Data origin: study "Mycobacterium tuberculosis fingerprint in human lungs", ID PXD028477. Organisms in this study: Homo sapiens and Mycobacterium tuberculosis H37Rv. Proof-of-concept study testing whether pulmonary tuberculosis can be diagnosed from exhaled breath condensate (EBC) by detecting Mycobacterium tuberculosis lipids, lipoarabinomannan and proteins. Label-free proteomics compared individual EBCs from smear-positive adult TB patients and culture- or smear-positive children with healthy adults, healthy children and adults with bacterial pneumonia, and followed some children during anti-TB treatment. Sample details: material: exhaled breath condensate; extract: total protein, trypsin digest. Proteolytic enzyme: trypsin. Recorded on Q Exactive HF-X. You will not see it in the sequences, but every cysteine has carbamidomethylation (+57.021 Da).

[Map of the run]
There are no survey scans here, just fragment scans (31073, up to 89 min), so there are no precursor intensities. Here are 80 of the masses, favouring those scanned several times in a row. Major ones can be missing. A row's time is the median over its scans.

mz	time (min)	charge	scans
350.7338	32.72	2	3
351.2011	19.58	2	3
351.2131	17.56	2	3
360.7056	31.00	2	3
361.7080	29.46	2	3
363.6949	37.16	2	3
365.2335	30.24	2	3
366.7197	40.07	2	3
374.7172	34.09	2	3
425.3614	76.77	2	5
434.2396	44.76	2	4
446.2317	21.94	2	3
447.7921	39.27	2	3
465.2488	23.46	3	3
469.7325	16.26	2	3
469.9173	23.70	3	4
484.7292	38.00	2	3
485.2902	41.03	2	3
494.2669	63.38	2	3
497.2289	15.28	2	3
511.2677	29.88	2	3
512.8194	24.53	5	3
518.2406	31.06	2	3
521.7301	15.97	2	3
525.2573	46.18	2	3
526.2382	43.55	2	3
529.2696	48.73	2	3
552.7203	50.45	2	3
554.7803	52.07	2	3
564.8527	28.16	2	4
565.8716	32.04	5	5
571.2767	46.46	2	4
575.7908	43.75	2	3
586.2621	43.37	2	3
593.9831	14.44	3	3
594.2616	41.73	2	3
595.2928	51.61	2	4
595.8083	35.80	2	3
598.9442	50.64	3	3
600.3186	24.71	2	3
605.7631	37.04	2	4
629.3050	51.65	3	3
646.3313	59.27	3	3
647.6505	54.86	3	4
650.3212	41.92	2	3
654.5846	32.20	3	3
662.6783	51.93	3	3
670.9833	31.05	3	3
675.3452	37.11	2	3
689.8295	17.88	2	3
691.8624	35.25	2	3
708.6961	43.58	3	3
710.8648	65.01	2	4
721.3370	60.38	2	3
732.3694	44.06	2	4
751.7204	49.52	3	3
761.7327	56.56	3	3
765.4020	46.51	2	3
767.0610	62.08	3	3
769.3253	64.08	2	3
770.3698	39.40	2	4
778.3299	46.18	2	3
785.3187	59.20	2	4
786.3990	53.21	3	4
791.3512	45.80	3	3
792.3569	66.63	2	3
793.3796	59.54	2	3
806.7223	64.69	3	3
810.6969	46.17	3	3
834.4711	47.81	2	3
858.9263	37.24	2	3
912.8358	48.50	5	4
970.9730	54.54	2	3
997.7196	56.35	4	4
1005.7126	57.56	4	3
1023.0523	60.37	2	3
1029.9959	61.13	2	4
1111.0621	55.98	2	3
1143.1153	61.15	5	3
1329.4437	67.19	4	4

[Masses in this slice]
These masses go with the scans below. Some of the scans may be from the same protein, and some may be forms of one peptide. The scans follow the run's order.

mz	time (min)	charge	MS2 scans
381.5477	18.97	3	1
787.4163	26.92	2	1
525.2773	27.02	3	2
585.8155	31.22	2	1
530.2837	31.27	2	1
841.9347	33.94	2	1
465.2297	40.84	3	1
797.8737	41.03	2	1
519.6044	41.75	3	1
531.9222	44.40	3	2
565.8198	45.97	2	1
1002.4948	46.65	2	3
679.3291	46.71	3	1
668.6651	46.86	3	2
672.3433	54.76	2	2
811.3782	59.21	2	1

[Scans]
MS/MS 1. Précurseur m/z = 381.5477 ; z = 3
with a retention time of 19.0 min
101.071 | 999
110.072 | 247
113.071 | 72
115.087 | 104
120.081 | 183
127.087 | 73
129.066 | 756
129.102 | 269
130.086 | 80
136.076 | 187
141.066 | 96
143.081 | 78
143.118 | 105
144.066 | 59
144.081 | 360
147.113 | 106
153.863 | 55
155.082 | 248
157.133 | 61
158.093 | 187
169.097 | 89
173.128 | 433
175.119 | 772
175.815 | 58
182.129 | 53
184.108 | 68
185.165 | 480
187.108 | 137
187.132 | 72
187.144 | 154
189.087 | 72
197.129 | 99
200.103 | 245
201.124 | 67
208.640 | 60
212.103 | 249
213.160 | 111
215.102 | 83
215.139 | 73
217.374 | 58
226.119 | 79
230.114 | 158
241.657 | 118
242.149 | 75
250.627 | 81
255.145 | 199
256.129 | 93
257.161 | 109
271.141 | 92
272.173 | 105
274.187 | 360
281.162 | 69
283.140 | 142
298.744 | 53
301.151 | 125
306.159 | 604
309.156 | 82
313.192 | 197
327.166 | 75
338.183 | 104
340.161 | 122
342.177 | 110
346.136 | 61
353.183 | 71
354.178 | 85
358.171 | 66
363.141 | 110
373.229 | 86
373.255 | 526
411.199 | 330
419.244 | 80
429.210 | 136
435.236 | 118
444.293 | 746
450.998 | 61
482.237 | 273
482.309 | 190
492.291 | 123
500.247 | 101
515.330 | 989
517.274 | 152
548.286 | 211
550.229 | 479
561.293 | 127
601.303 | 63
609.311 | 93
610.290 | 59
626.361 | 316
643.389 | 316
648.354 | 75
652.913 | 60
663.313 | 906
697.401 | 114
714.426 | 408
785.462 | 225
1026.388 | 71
Proposed peptide: GAAGTAAQAAVVR [99%]
Source protein: ESAT-6-like protein EsxB (esxB, P9WNK5, Mycobacterium tuberculosis)
Peak assignments: 101.071 a2+; 115.087 int AA-CO; 129.066 b2+; 143.081 int AA; 158.093 y1-NH3+; 175.119 y1+; 187.132 y3++; 200.103 b3+; 212.103 int AGT-H2O; 230.114 int AGT; 242.149 int AAV; 257.161 y2-NH3+; 271.141 int AAQ; 274.187 y2+; 301.151 int AAGT; 340.161 b5-H2O+; 342.177 int AAQA; 358.171 b5+; 373.255 y3+; 411.199 b6-H2O+; 429.210 b6+; 444.293 y4+; 482.237 b7-H2O+; 500.247 b7+; 515.330 y5+; 610.290 b8-H2O+; 626.361 y6-NH3+; 643.389 y6+; 697.401 y7-NH3+; 714.426 y7+; 785.462 y8+

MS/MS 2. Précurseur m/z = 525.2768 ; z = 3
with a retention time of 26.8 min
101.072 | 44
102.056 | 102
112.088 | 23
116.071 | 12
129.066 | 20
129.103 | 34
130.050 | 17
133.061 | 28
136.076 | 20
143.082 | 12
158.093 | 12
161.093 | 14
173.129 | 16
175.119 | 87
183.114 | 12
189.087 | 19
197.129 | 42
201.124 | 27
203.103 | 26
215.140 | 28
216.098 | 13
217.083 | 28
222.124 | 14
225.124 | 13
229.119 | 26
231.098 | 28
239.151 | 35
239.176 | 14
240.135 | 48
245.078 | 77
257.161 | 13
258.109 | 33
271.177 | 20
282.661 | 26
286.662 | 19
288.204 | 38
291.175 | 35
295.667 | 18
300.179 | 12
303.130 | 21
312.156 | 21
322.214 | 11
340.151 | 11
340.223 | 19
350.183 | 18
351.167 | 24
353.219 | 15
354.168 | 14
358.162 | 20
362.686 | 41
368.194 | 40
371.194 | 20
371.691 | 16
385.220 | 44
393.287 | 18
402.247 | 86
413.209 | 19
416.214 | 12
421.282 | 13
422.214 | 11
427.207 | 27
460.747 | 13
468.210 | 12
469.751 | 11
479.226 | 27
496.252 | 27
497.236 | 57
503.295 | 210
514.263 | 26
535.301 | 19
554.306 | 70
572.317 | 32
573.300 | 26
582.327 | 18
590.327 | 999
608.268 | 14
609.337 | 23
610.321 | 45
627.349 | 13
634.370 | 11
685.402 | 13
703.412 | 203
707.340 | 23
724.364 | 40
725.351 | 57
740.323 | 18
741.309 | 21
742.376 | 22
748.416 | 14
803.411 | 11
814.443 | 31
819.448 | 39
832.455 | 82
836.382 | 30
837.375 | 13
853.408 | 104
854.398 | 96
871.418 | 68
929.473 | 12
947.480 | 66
Proposed peptide: QKQELDEISTNIR [99%]
Source protein: ESAT-6-like protein EsxB (esxB, P9WNK5, Mycobacterium tuberculosis)
Peak assignments: 101.072 a1+; 102.056 immonium E; 112.088 immonium R-NH3; 158.093 y1-NH3+; 161.093 int ST-CO; 173.129 int IS-CO; 175.119 y1+; 183.114 int IS-H2O; 189.087 int ST; 201.124 int IS; 216.098 int TN; 217.083 int DE-CO; 229.119 int LD; 239.151 b2-H2O+; 240.135 b2-NH3+; 245.078 int DE; 257.161 b2+; 258.109 int QE; 271.177 y2-NH3+; 286.662 y5-H2O++; 288.204 y2+; 295.667 y5++; 303.130 int STN; 340.151 int ELD-H2O; 358.162 int ELD; 362.686 b6-H2O++; 368.194 b3-NH3+; 371.194 int QEL; 371.691 b6++; 385.220 b3+; 402.247 y3+; 416.214 int ISTN; 427.207 b7-H2O++; 496.252 b4-H2O+; 497.236 b4-NH3+; 503.295 y4+; 514.263 b4+; 572.317 y5-H2O+; 573.300 y5-NH3+; 590.327 y5+; 609.337 b5-H2O+; 610.321 b5-NH3+; 627.349 b5+; 685.402 y6-H2O+; 703.412 y6+; 724.364 b6-H2O+; 725.351 b6-NH3+; 742.376 b6+; 814.443 y7-H2O+; 832.455 y7+; 853.408 b7-H2O+; 854.398 b7-NH3+; 871.418 b7+; 929.473 y8-H2O+; 947.480 y8+

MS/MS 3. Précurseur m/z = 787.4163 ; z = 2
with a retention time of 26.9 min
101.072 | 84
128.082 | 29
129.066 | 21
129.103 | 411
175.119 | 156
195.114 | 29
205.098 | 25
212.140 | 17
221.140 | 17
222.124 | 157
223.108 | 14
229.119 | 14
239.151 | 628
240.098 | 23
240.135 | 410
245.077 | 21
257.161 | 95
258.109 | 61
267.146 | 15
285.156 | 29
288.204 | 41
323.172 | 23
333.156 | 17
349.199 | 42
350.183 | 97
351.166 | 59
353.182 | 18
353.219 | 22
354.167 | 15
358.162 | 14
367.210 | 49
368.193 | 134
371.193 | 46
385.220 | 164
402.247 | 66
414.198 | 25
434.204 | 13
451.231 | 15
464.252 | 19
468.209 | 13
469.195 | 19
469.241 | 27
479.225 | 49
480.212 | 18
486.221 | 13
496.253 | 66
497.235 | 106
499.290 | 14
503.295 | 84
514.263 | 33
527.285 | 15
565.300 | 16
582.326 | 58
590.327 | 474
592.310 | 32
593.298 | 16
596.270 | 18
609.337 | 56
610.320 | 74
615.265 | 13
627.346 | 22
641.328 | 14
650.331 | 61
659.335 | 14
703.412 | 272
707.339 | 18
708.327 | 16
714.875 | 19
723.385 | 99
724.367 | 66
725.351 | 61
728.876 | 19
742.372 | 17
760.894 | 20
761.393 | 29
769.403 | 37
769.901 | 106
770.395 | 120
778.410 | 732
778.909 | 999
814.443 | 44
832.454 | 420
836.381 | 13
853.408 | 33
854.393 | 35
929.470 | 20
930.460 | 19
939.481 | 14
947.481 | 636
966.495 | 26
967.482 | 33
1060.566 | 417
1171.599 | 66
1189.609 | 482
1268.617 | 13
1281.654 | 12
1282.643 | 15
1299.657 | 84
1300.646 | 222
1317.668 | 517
The same neutral mass as scan 2, in a different charge state and at about the same time. Shared peaks include that scan's y1+, y2+, y3+, y4+, y5+, y6+, y7+ and y8+.
Proposed peptide: QKQELDEISTNIR [99%]
Source protein: ESAT-6-like protein EsxB (esxB, P9WNK5, Mycobacterium tuberculosis)
Peak assignments: 101.072 a1+; 175.119 y1+; 229.119 int LD; 239.151 b2-H2O+; 240.098 int QE-H2O; 240.135 b2-NH3+; 245.077 int DE; 257.161 b2+; 258.109 int QE; 288.204 y2+; 353.182 int QEL-H2O; 358.162 int ELD; 367.210 b3-H2O+; 368.193 b3-NH3+; 371.193 int QEL; 385.220 b3+; 402.247 y3+; 486.221 int QELD; 496.253 b4-H2O+; 497.235 b4-NH3+; 499.290 int KQEL; 503.295 y4+; 514.263 b4+; 590.327 y5+; 609.337 b5-H2O+; 610.320 b5-NH3+; 627.346 b5+; 650.331 y11-H2O++; 659.335 y11++; 703.412 y6+; 714.875 y12-NH3++; 723.385 y12++; 724.367 b6-H2O+; 725.351 b6-NH3+; 742.372 b6+; 778.410 precursor-H2O++; 778.909 precursor-H2O++ isotope; 814.443 y7-H2O+; 832.454 y7+; 853.408 b7-H2O+; 854.393 b7-NH3+; 929.470 y8-H2O+; 930.460 y8-NH3+; 947.481 y8+; 966.495 b8-H2O+; 967.482 b8-NH3+; 1060.566 y9+; 1171.599 y10-H2O+; 1189.609 y10+; 1268.617 b11-H2O+; 1299.657 y11-H2O+; 1300.646 y11-NH3+; 1317.668 y11+

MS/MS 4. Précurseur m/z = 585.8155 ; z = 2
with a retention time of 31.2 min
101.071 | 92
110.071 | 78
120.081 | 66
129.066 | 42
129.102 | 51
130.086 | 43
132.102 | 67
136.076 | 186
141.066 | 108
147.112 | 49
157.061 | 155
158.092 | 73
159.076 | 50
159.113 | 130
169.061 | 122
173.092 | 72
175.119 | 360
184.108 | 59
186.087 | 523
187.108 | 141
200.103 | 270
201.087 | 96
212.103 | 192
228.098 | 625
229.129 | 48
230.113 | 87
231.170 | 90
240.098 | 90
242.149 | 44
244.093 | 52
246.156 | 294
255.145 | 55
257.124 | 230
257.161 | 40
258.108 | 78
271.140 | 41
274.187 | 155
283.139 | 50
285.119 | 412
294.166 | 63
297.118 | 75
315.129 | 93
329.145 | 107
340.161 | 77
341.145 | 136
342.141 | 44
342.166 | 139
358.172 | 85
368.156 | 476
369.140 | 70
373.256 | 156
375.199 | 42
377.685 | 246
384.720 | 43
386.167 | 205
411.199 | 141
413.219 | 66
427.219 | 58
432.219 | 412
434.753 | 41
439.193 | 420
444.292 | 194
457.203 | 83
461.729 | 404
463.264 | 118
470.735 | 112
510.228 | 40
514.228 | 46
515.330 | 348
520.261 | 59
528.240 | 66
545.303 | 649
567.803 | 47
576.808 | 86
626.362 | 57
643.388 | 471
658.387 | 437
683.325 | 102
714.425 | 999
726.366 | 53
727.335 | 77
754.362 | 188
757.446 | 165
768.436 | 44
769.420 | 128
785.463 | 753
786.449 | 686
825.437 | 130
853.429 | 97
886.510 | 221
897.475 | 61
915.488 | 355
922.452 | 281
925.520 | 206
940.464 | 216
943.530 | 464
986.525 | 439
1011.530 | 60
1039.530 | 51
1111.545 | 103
Compared with scan 1, this peptide measures about 28.00 Da heavier. The peaks in common include that scan's y1+, y2+, y3+, y4+, y5+, y6+, y7+ and y8+. Moved by the same mass: scan 1's b2+ to 157.061, b3+ to 228.098, b5+ to 386.167, b6+ to 457.203, b7+ to 528.240.
Proposed peptide: (fo)-GAAGTAAQAAVVR [90%]
Source protein: ESAT-6-like protein EsxB (esxB, P9WNK5, Mycobacterium tuberculosis)
Peak assignments: 101.071 immonium Q; 129.066 a2+; 141.066 int GT-H2O; 157.061 b2+; 158.092 y1-NH3+; 159.076 int GT; 173.092 int TA; 175.119 y1+; 200.103 a3+; 212.103 int AGT-H2O; 228.098 b3+; 230.113 int AGT; 242.149 int AAV; 257.124 a4+; 257.161 y2-NH3+; 271.140 int AAQ; 274.187 y2+; 285.119 b4+; 358.172 a5+; 368.156 b5-H2O+; 373.256 y3+; 384.720 y8-NH3++; 386.167 b5+; 434.753 y9-H2O++; 439.193 b6-H2O+; 444.292 y4+; 457.203 b6+; 463.264 y10-H2O++; 510.228 b7-H2O+; 515.330 y5+; 528.240 b7+; 576.808 precursor-H2O++; 626.362 y6-NH3+; 643.388 y6+; 714.425 y7+; 727.335 b9+; 768.436 y8-NH3+; 785.463 y8+; 886.510 y9+; 925.520 y10-H2O+; 943.530 y10+

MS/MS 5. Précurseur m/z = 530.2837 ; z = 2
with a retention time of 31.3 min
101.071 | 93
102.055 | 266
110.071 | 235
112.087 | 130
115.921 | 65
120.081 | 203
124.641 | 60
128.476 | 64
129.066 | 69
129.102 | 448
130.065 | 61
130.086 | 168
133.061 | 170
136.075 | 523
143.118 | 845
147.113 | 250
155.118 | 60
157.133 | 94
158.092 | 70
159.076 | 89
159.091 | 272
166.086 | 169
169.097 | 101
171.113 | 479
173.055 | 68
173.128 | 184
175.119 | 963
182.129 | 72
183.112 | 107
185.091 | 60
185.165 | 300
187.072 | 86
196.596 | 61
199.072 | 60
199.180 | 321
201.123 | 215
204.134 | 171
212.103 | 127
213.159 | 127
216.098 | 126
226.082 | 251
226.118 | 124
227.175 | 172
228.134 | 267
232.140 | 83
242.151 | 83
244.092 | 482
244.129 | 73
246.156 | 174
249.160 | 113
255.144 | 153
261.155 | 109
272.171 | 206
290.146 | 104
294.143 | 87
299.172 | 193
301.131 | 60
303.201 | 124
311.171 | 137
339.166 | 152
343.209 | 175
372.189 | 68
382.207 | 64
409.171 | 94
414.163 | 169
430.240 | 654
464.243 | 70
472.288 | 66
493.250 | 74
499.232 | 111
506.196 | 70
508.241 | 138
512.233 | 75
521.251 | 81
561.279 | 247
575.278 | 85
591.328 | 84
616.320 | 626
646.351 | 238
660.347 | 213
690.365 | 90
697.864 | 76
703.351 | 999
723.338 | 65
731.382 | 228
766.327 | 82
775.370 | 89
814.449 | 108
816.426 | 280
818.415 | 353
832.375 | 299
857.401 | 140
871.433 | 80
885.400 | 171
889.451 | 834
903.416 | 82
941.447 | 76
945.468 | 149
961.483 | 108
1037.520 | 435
Proposed peptide: AVASAVWEAR [99%]
Source protein: D-glycerol 3-phosphate phosphatase (Rv1692, O33194, Mycobacterium tuberculosis)
Peak assignments: 102.055 immonium E; 112.087 immonium R-NH3; 143.118 a2+; 158.092 y1-NH3+; 159.091 immonium W; 171.113 b2+; 175.119 y1+; 242.151 b3+; 246.156 y2+; 311.171 b4-H2O+; 382.207 b5-H2O+; 561.279 y4+; 660.347 y5+; 731.382 y6+; 818.415 y7+; 889.451 y8+

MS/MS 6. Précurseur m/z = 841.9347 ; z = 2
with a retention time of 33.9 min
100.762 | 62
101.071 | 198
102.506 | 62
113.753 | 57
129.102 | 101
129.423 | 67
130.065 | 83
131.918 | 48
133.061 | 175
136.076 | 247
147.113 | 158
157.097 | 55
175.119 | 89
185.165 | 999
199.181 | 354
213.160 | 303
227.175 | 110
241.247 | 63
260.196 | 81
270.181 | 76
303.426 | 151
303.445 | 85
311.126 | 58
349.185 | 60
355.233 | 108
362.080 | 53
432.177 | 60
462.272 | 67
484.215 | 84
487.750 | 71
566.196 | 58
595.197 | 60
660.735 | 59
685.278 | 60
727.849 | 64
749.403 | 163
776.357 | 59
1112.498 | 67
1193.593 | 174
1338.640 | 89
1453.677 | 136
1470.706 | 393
Proposed peptide: no confident match

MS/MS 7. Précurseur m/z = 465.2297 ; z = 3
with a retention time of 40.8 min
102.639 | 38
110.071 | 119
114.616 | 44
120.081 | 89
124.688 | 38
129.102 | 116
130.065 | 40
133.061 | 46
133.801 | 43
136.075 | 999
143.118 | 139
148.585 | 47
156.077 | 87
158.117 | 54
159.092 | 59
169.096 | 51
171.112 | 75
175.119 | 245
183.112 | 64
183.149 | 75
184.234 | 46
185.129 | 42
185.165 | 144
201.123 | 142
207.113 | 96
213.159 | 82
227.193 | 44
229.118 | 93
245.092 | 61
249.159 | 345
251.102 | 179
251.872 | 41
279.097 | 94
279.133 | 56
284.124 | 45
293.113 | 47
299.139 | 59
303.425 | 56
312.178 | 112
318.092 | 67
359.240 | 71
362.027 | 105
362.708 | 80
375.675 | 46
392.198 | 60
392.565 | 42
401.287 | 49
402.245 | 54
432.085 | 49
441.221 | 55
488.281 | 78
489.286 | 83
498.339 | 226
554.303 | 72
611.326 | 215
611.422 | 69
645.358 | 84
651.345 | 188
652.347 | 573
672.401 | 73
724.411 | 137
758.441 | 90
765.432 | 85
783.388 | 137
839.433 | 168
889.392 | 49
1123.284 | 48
Proposed peptide: LDYYDLGIEHR [99%]
Source protein: Isocitrate dehydrogenase [NADP] 1 (icd-1, P9WKL1, Mycobacterium tuberculosis)
Peak assignments: 110.071 immonium H; 136.075 immonium Y; 175.119 y1+; 201.123 a2+; 229.118 b2+; 312.178 y2+; 362.708 y6++; 441.221 y3+; 554.303 y4+; 611.326 y5+; 724.411 y6+; 839.433 y7+

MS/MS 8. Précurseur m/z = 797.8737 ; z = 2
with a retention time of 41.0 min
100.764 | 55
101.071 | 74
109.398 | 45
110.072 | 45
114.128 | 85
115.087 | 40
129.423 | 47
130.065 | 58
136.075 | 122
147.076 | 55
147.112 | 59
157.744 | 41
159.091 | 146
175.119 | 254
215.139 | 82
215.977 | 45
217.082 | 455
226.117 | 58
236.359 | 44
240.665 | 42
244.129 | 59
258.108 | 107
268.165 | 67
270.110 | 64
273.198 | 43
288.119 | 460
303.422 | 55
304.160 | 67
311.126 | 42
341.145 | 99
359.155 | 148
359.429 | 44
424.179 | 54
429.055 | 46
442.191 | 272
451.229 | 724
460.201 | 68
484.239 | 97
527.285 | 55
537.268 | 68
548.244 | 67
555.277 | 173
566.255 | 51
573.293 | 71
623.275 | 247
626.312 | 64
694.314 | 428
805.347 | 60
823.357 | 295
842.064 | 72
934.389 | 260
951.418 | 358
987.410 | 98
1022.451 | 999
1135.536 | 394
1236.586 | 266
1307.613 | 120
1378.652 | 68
Proposed peptide: TDAATLAQEAGN(deam)FER [99%]
Source protein: ESAT-6-like protein EsxB (esxB, P9WNK5, Mycobacterium tuberculosis)
Peak assignments: 101.071 immonium Q; 175.119 y1+; 215.139 int TL; 217.082 b2+; 226.117 int AAT-H2O; 244.129 int AAT; 258.108 int QE; 270.110 b3-H2O+; 288.119 b3+; 304.160 y2+; 341.145 b4-H2O+; 359.155 b4+; 442.191 b5-H2O+; 451.229 y3+; 460.201 b5+; 548.244 y4-H2O+; 555.277 b6-H2O+; 566.255 y4+; 573.293 b6+; 623.275 y5+; 626.312 b7-H2O+; 694.314 y6+; 805.347 y7-H2O+; 823.357 y7+; 934.389 y8-NH3+; 951.418 y8+; 1022.451 y9+; 1135.536 y10+; 1236.586 y11+; 1307.613 y12+; 1378.652 y13+

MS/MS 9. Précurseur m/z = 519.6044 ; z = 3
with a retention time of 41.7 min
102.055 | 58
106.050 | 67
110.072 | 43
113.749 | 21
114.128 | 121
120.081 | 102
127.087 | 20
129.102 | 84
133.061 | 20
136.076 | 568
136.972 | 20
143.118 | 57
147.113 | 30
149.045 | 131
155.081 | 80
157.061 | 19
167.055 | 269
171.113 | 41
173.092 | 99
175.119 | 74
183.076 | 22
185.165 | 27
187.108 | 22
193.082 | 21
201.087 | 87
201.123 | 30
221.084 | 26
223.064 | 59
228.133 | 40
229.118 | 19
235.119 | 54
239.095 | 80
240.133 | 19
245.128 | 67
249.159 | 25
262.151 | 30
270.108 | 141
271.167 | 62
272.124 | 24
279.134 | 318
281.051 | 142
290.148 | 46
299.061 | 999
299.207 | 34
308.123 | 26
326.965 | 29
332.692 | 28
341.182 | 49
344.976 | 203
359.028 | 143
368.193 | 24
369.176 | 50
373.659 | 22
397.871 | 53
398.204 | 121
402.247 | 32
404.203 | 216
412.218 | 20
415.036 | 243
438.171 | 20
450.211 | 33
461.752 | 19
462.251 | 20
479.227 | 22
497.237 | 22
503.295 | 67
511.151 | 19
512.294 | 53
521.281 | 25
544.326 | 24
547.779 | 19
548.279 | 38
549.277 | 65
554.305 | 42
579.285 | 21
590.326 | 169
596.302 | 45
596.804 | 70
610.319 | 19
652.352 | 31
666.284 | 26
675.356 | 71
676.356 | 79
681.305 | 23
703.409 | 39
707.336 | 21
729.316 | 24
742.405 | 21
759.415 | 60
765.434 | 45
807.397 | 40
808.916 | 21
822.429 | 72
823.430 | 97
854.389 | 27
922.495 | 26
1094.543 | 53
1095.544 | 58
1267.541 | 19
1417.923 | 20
Against scan 2, the neutral mass is about 17.02 Da lighter. Recurring here: scan 2's y1+, y3+, y4+, y5+ and y6+. Shifted by that mass: scan 2's b3+ to 368.193, b4+ to 497.237, b5+ to 610.319, b7+ to 854.389.
Proposed peptide: (pyro)-QKQELDEISTNIR [90%]
Source protein: ESAT-6-like protein EsxB (esxB, P9WNK5, Mycobacterium tuberculosis)
Peak assignments: 102.055 immonium E; 175.119 y1+; 240.133 b2+; 368.193 b3+; 402.247 y3+; 479.227 b4-H2O+; 497.237 b4+; 503.295 y4+; 590.326 y5+; 610.319 b5+; 703.409 y6+; 707.336 b6-H2O+; 854.389 b7+

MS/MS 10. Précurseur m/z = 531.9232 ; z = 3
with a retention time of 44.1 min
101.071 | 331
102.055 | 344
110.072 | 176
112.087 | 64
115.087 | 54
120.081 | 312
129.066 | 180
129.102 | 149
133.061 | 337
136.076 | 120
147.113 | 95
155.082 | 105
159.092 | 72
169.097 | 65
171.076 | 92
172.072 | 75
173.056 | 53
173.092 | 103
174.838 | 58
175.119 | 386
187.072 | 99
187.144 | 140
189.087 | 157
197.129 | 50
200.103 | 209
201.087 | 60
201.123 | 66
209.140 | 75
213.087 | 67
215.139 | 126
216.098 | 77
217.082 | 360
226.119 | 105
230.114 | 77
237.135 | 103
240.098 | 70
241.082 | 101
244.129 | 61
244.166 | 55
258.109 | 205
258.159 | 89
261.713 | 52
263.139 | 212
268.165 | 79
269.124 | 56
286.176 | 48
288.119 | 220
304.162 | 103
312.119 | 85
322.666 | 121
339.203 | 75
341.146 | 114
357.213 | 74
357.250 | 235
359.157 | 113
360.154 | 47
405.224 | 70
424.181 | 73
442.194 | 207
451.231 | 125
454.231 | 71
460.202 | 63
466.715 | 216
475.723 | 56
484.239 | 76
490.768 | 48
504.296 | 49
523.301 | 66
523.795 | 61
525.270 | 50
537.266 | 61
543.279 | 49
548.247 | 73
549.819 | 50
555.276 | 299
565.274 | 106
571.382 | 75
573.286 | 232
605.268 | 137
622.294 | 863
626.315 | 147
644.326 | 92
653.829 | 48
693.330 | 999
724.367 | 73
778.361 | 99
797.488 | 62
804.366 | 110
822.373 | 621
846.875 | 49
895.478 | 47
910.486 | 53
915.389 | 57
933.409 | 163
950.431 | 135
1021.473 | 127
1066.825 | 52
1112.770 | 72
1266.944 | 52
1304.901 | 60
Relative to scan 8, this peptide measures about 0.99 Da lighter. Recurring here: scan 8's b2+, b3+, b4+, b5+, b6+, y1+, y2+ and y3+. Moved by the same mass: scan 8's y4+ to 565.274, y5+ to 622.294, y6+ to 693.330, y7+ to 822.373, y8+ to 950.431.
Proposed peptide: TDAATLAQEAGNFER [99%]
Source protein: ESAT-6-like protein EsxB (esxB, P9WNK5, Mycobacterium tuberculosis)
Peak assignments: 101.071 immonium Q; 102.055 immonium E; 112.087 immonium R-NH3; 120.081 immonium F; 129.066 int AG; 155.082 int AT-H2O; 172.072 int GN; 173.092 int AT; 175.119 y1+; 187.072 int DA; 187.144 int TL-CO; 189.087 a2+; 197.129 int TL-H2O; 200.103 int AQ; 201.087 int EA; 215.139 int TL; 217.082 b2+; 226.119 y3++; 230.114 int QE-CO; 240.098 int QE-H2O; 244.129 int AAT; 258.109 int QE; 268.165 int ATL-H2O; 286.176 int ATL; 288.119 b3+; 304.162 y2+; 341.146 b4-H2O+; 357.213 int AATL; 359.157 b4+; 442.194 b5-H2O+; 451.231 y3+; 460.202 b5+; 466.715 y8-H2O++; 475.723 y8++; 548.247 y4-NH3+; 555.276 b6-H2O+; 565.274 y4+; 573.286 b6+; 605.268 y5-NH3+; 622.294 y5+; 626.315 b7-H2O+; 644.326 b7+; 653.829 y12++; 693.330 y6+; 804.366 y7-H2O+; 822.373 y7+; 933.409 y8-NH3+; 950.431 y8+; 1021.473 y9+

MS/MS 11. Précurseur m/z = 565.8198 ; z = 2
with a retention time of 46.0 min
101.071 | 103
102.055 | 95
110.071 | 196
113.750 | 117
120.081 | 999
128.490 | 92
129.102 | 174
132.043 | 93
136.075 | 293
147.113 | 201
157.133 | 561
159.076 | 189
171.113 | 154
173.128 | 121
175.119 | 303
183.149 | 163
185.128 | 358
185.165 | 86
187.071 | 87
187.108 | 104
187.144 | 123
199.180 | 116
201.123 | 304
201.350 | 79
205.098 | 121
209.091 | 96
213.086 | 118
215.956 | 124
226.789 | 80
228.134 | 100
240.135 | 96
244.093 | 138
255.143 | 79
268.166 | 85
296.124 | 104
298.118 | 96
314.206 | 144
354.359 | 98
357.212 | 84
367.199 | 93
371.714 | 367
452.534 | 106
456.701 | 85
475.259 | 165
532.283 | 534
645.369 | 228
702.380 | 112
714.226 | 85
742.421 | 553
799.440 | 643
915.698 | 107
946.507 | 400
Proposed peptide: ALFGPLGSAAAR [99%]
Source protein: Uncharacterized protein Rv1546 (Rv1546, P9WLU7, Mycobacterium tuberculosis)
Peak assignments: 120.081 immonium F; 157.133 a2+; 159.076 int SA; 171.113 int LG; 175.119 y1+; 185.128 b2+; 205.098 int FG; 268.166 int GPL; 371.714 y8++; 475.259 y5+; 532.283 y6+; 645.369 y7+; 742.421 y8+; 799.440 y9+; 946.507 y10+

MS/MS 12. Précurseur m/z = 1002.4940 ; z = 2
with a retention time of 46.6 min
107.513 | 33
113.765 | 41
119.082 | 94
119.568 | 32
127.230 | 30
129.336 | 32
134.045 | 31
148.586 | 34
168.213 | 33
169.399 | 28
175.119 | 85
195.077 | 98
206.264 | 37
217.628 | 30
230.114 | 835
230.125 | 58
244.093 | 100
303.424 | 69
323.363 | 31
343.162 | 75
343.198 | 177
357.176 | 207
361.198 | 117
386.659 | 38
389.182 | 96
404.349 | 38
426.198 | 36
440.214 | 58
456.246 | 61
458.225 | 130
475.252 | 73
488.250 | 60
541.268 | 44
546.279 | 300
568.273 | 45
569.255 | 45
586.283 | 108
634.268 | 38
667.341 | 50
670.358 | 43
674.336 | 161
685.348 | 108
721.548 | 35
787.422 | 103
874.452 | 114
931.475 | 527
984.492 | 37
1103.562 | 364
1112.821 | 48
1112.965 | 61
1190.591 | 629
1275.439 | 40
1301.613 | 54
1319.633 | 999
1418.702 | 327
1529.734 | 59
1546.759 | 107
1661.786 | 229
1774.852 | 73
Proposed peptide: TQIDQVESTAGSLQGQWR [99%]
Source protein: ESAT-6-like protein EsxB (esxB, P9WNK5, Mycobacterium tuberculosis)
Peak assignments: 175.119 y1+; 230.114 b2+; 244.093 int DQ; 343.162 int DQV; 343.198 b3+; 357.176 int QID; 361.198 y2+; 440.214 b4-H2O+; 456.246 int IDQV; 458.225 b4+; 546.279 y4+; 568.273 b5-H2O+; 569.255 b5-NH3+; 586.283 b5+; 667.341 b6-H2O+; 674.336 y5+; 685.348 b6+; 787.422 y6+; 874.452 y7+; 931.475 y8+; 984.492 y9-H2O+; 1103.562 y10+; 1190.591 y11+; 1301.613 y12-H2O+; 1319.633 y12+; 1418.702 y13+; 1529.734 y14-NH3+; 1546.759 y14+; 1661.786 y15+

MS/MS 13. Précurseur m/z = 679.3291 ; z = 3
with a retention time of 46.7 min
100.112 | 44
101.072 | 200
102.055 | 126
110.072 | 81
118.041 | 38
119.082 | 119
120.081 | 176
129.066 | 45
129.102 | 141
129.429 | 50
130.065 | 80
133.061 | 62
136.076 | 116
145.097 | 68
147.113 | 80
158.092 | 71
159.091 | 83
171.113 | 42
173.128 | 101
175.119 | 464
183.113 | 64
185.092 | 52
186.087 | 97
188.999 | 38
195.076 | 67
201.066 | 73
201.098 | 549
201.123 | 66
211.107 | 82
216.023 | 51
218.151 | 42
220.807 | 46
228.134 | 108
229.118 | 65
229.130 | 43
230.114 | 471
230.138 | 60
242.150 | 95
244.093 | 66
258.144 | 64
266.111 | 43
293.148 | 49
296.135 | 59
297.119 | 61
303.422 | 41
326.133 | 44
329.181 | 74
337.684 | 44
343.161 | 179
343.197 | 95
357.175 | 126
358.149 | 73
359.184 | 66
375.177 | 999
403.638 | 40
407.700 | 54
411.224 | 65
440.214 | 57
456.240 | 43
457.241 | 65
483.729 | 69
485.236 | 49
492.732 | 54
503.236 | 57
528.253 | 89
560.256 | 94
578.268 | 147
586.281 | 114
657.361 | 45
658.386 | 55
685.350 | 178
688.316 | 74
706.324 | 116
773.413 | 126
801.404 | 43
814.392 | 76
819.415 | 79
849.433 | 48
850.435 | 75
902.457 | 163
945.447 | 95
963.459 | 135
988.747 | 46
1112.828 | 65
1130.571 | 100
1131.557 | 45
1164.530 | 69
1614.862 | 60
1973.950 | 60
Relative to scan 12, this peptide measures about 31.99 Da heavier. The peaks in common include that scan's b2+, b3+, b5+, b6+ and y1+. Moved by the same mass: scan 12's y4+ to 578.268, y5+ to 706.324, y6+ to 819.415, y8+ to 963.459.
Proposed peptide: TQIDQVESTAGSLQGQW(diox)R [85%]
Source protein: ESAT-6-like protein EsxB (esxB, P9WNK5, Mycobacterium tuberculosis)
Peak assignments: 101.072 immonium Q; 102.055 immonium E; 158.092 y1-NH3+; 159.091 immonium W; 175.119 y1+; 230.114 b2+; 258.144 int GSL; 329.181 int SLQ; 343.161 int DQV; 343.197 b3+; 357.175 int QID; 375.177 y2-H2O+; 440.214 b4-H2O+; 485.236 int QIDQ; 503.236 y3-H2O+; 560.256 y4-H2O+; 578.268 y4+; 586.281 b5+; 685.350 b6+; 706.324 y5+; 814.392 b7+; 819.415 y6+; 945.447 y8-H2O+; 963.459 y8+

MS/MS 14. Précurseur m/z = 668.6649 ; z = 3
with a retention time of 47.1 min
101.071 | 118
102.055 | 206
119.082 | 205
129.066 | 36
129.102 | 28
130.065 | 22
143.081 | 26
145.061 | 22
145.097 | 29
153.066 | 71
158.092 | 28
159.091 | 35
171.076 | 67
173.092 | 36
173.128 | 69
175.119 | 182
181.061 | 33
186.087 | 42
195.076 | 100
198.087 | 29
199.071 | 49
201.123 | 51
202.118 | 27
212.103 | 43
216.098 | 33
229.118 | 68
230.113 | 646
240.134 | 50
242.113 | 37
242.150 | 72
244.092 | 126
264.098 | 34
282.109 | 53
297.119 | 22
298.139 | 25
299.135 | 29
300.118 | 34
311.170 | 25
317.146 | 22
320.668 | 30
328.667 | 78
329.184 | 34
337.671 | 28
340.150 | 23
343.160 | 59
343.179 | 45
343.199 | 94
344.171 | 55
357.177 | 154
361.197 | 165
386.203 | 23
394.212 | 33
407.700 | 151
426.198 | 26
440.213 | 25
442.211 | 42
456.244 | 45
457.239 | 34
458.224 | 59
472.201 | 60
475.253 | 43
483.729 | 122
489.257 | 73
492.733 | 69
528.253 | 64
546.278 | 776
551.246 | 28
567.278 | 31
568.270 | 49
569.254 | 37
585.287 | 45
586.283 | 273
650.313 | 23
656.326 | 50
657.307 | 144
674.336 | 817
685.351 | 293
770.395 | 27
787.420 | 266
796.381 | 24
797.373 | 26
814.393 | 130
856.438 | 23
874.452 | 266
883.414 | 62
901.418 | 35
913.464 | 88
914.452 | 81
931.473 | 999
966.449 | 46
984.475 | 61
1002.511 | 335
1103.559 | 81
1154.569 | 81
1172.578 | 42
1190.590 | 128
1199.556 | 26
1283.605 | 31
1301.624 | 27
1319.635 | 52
The same neutral mass as scan 12, in a different charge state and at about the same time. The peaks in common include scan 12's y4+, y5+, y6+, y7+, y8+, y10+, y11+ and y12+.
Proposed peptide: TQIDQVESTAGSLQGQWR [99%]
Source protein: ESAT-6-like protein EsxB (esxB, P9WNK5, Mycobacterium tuberculosis)
Peak assignments: 101.071 immonium Q; 102.055 immonium E; 129.066 int AG; 145.061 int GS; 145.097 int TA-CO; 158.092 y1-NH3+; 159.091 immonium W; 173.092 int TA; 173.128 int SL-CO; 175.119 y1+; 186.087 int QG; 198.087 int AGS-H2O; 201.123 int SL; 202.118 a2+; 212.103 b2-H2O+; 216.098 int AGS; 229.118 int ID; 230.113 b2+; 242.150 int QI; 244.092 int DQ; 311.170 int SLQ-H2O; 317.146 int STAG; 329.184 int SLQ; 337.671 y5++; 343.160 int DQV; 343.199 b3+; 344.171 y2-NH3+; 357.177 int QID; 361.197 y2+; 386.203 int GSLQ; 394.212 y6++; 440.213 b4-H2O+; 456.244 int IDQV; 457.239 y8-H2O++; 458.224 b4+; 472.201 int DQVE; 489.257 y3+; 546.278 y4+; 568.270 b5-H2O+; 569.254 b5-NH3+; 586.283 b5+; 657.307 y5-NH3+; 674.336 y5+; 685.351 b6+; 770.395 y6-NH3+; 787.420 y6+; 796.381 b7-H2O+; 797.373 b7-NH3+; 814.393 b7+; 856.438 y7-H2O+; 874.452 y7+; 883.414 b8-H2O+; 901.418 b8+; 913.464 y8-H2O+; 914.452 y8-NH3+; 931.473 y8+; 1002.511 y9+; 1103.559 y10+; 1172.578 y11-H2O+; 1190.590 y11+; 1199.556 b12-H2O+; 1301.624 y12-H2O+; 1319.635 y12+

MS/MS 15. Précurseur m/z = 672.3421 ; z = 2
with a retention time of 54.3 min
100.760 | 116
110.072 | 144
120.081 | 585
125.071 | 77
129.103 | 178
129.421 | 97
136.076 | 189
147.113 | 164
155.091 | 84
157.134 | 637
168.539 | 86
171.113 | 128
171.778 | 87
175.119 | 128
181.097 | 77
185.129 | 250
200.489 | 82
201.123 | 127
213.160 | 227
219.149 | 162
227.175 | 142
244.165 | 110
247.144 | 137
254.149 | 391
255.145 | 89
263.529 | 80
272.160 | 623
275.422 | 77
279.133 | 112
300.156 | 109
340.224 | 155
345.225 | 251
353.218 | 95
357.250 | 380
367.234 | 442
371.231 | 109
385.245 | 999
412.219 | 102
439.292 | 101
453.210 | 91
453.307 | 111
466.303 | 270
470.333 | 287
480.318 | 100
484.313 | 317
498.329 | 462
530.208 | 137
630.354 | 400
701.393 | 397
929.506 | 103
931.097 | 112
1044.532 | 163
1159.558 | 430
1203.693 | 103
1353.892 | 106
Proposed peptide: AIDDDLAGLDLGR [99%]
Source protein: Long-chain-fatty-acid--AMP ligase FadD23 (fadD23, P9WQ47, Mycobacterium tuberculosis)
Peak assignments: 157.134 a2+; 175.119 y1+; 185.129 b2+; 272.160 a3+; 300.156 b3+; 345.225 y3+; 530.208 b5+; 630.354 y6+; 701.393 y7+; 929.506 y9+; 1044.532 y10+; 1159.558 y11+

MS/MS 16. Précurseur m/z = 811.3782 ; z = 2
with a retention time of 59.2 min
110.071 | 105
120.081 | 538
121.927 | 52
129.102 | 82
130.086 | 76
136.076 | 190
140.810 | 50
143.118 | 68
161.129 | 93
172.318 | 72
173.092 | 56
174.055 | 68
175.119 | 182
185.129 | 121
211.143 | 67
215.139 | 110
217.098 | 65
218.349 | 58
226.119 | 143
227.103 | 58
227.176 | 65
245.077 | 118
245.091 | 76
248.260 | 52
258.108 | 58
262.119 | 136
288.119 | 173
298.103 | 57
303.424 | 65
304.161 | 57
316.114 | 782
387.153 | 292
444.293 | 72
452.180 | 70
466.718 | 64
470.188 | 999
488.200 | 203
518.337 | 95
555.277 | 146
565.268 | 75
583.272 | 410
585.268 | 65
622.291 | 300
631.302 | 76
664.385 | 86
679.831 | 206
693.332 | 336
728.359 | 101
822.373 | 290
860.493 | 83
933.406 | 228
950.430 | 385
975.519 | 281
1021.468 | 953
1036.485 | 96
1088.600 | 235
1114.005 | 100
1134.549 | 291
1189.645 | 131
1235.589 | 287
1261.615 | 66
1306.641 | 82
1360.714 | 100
Compared with scan 10, the neutral mass is about 27.99 Da heavier. Recurring here: that scan's y1+, y2+, y4+, y5+, y6+, y7+, y8+ and y9+. Shifted by that mass: that scan's b2+ to 245.077, b3+ to 316.114, b4+ to 387.153, b5+ to 488.200.
Proposed peptide: (fo)-TDAATLAQEAGNFER [85%]
Source protein: ESAT-6-like protein EsxB (esxB, P9WNK5, Mycobacterium tuberculosis)
Peak assignments: 120.081 immonium F; 173.092 int AT; 175.119 y1+; 185.129 int LA; 215.139 int TL; 245.077 b2+; 258.108 int QE; 262.119 int NF; 288.119 a3+; 298.103 b3-H2O+; 304.161 y2+; 316.114 b3+; 387.153 b4+; 466.718 y8-H2O++; 470.188 b5-H2O+; 488.200 b5+; 565.268 y4+; 583.272 b6-H2O+; 622.291 y5+; 693.332 y6+; 822.373 y7+; 933.406 y8-NH3+; 950.430 y8+; 1021.468 y9+; 1134.549 y10+; 1235.589 y11+; 1306.641 y12+

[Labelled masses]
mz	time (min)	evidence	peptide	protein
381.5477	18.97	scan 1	GAAGTAAQAAVVR	esxB
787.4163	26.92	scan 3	QKQELDEISTNIR	esxB
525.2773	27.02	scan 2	QKQELDEISTNIR	esxB
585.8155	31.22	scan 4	(fo)-GAAGTAAQAAVVR	esxB
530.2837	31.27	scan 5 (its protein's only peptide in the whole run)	AVASAVWEAR	Rv1692 (rests on one peptide)
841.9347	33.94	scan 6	unassigned	-
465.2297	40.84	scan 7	LDYYDLGIEHR	icd-1
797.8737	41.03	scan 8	TDAATLAQEAGN(deam)FER	esxB
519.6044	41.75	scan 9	(pyro)-QKQELDEISTNIR	esxB
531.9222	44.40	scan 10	TDAATLAQEAGNFER	esxB
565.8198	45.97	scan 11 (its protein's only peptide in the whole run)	ALFGPLGSAAAR	Rv1546 (rests on one peptide)
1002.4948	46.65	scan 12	TQIDQVESTAGSLQGQWR	esxB
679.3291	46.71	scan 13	TQIDQVESTAGSLQGQW(diox)R	esxB
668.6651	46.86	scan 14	TQIDQVESTAGSLQGQWR	esxB
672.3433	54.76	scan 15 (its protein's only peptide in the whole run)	AIDDDLAGLDLGR	fadD23 (rests on one peptide)
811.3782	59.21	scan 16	(fo)-TDAATLAQEAGNFER	esxB

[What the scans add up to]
- Scans 1, 2, 3, 4, 8, 9, 10, 12, 13, 14 and 16: 4 peptides of ESAT-6-like protein EsxB (esxB, P9WNK5, Mycobacterium tuberculosis). These scans cover residues 6-20, 27-57 and 65-77 of its 100 residues.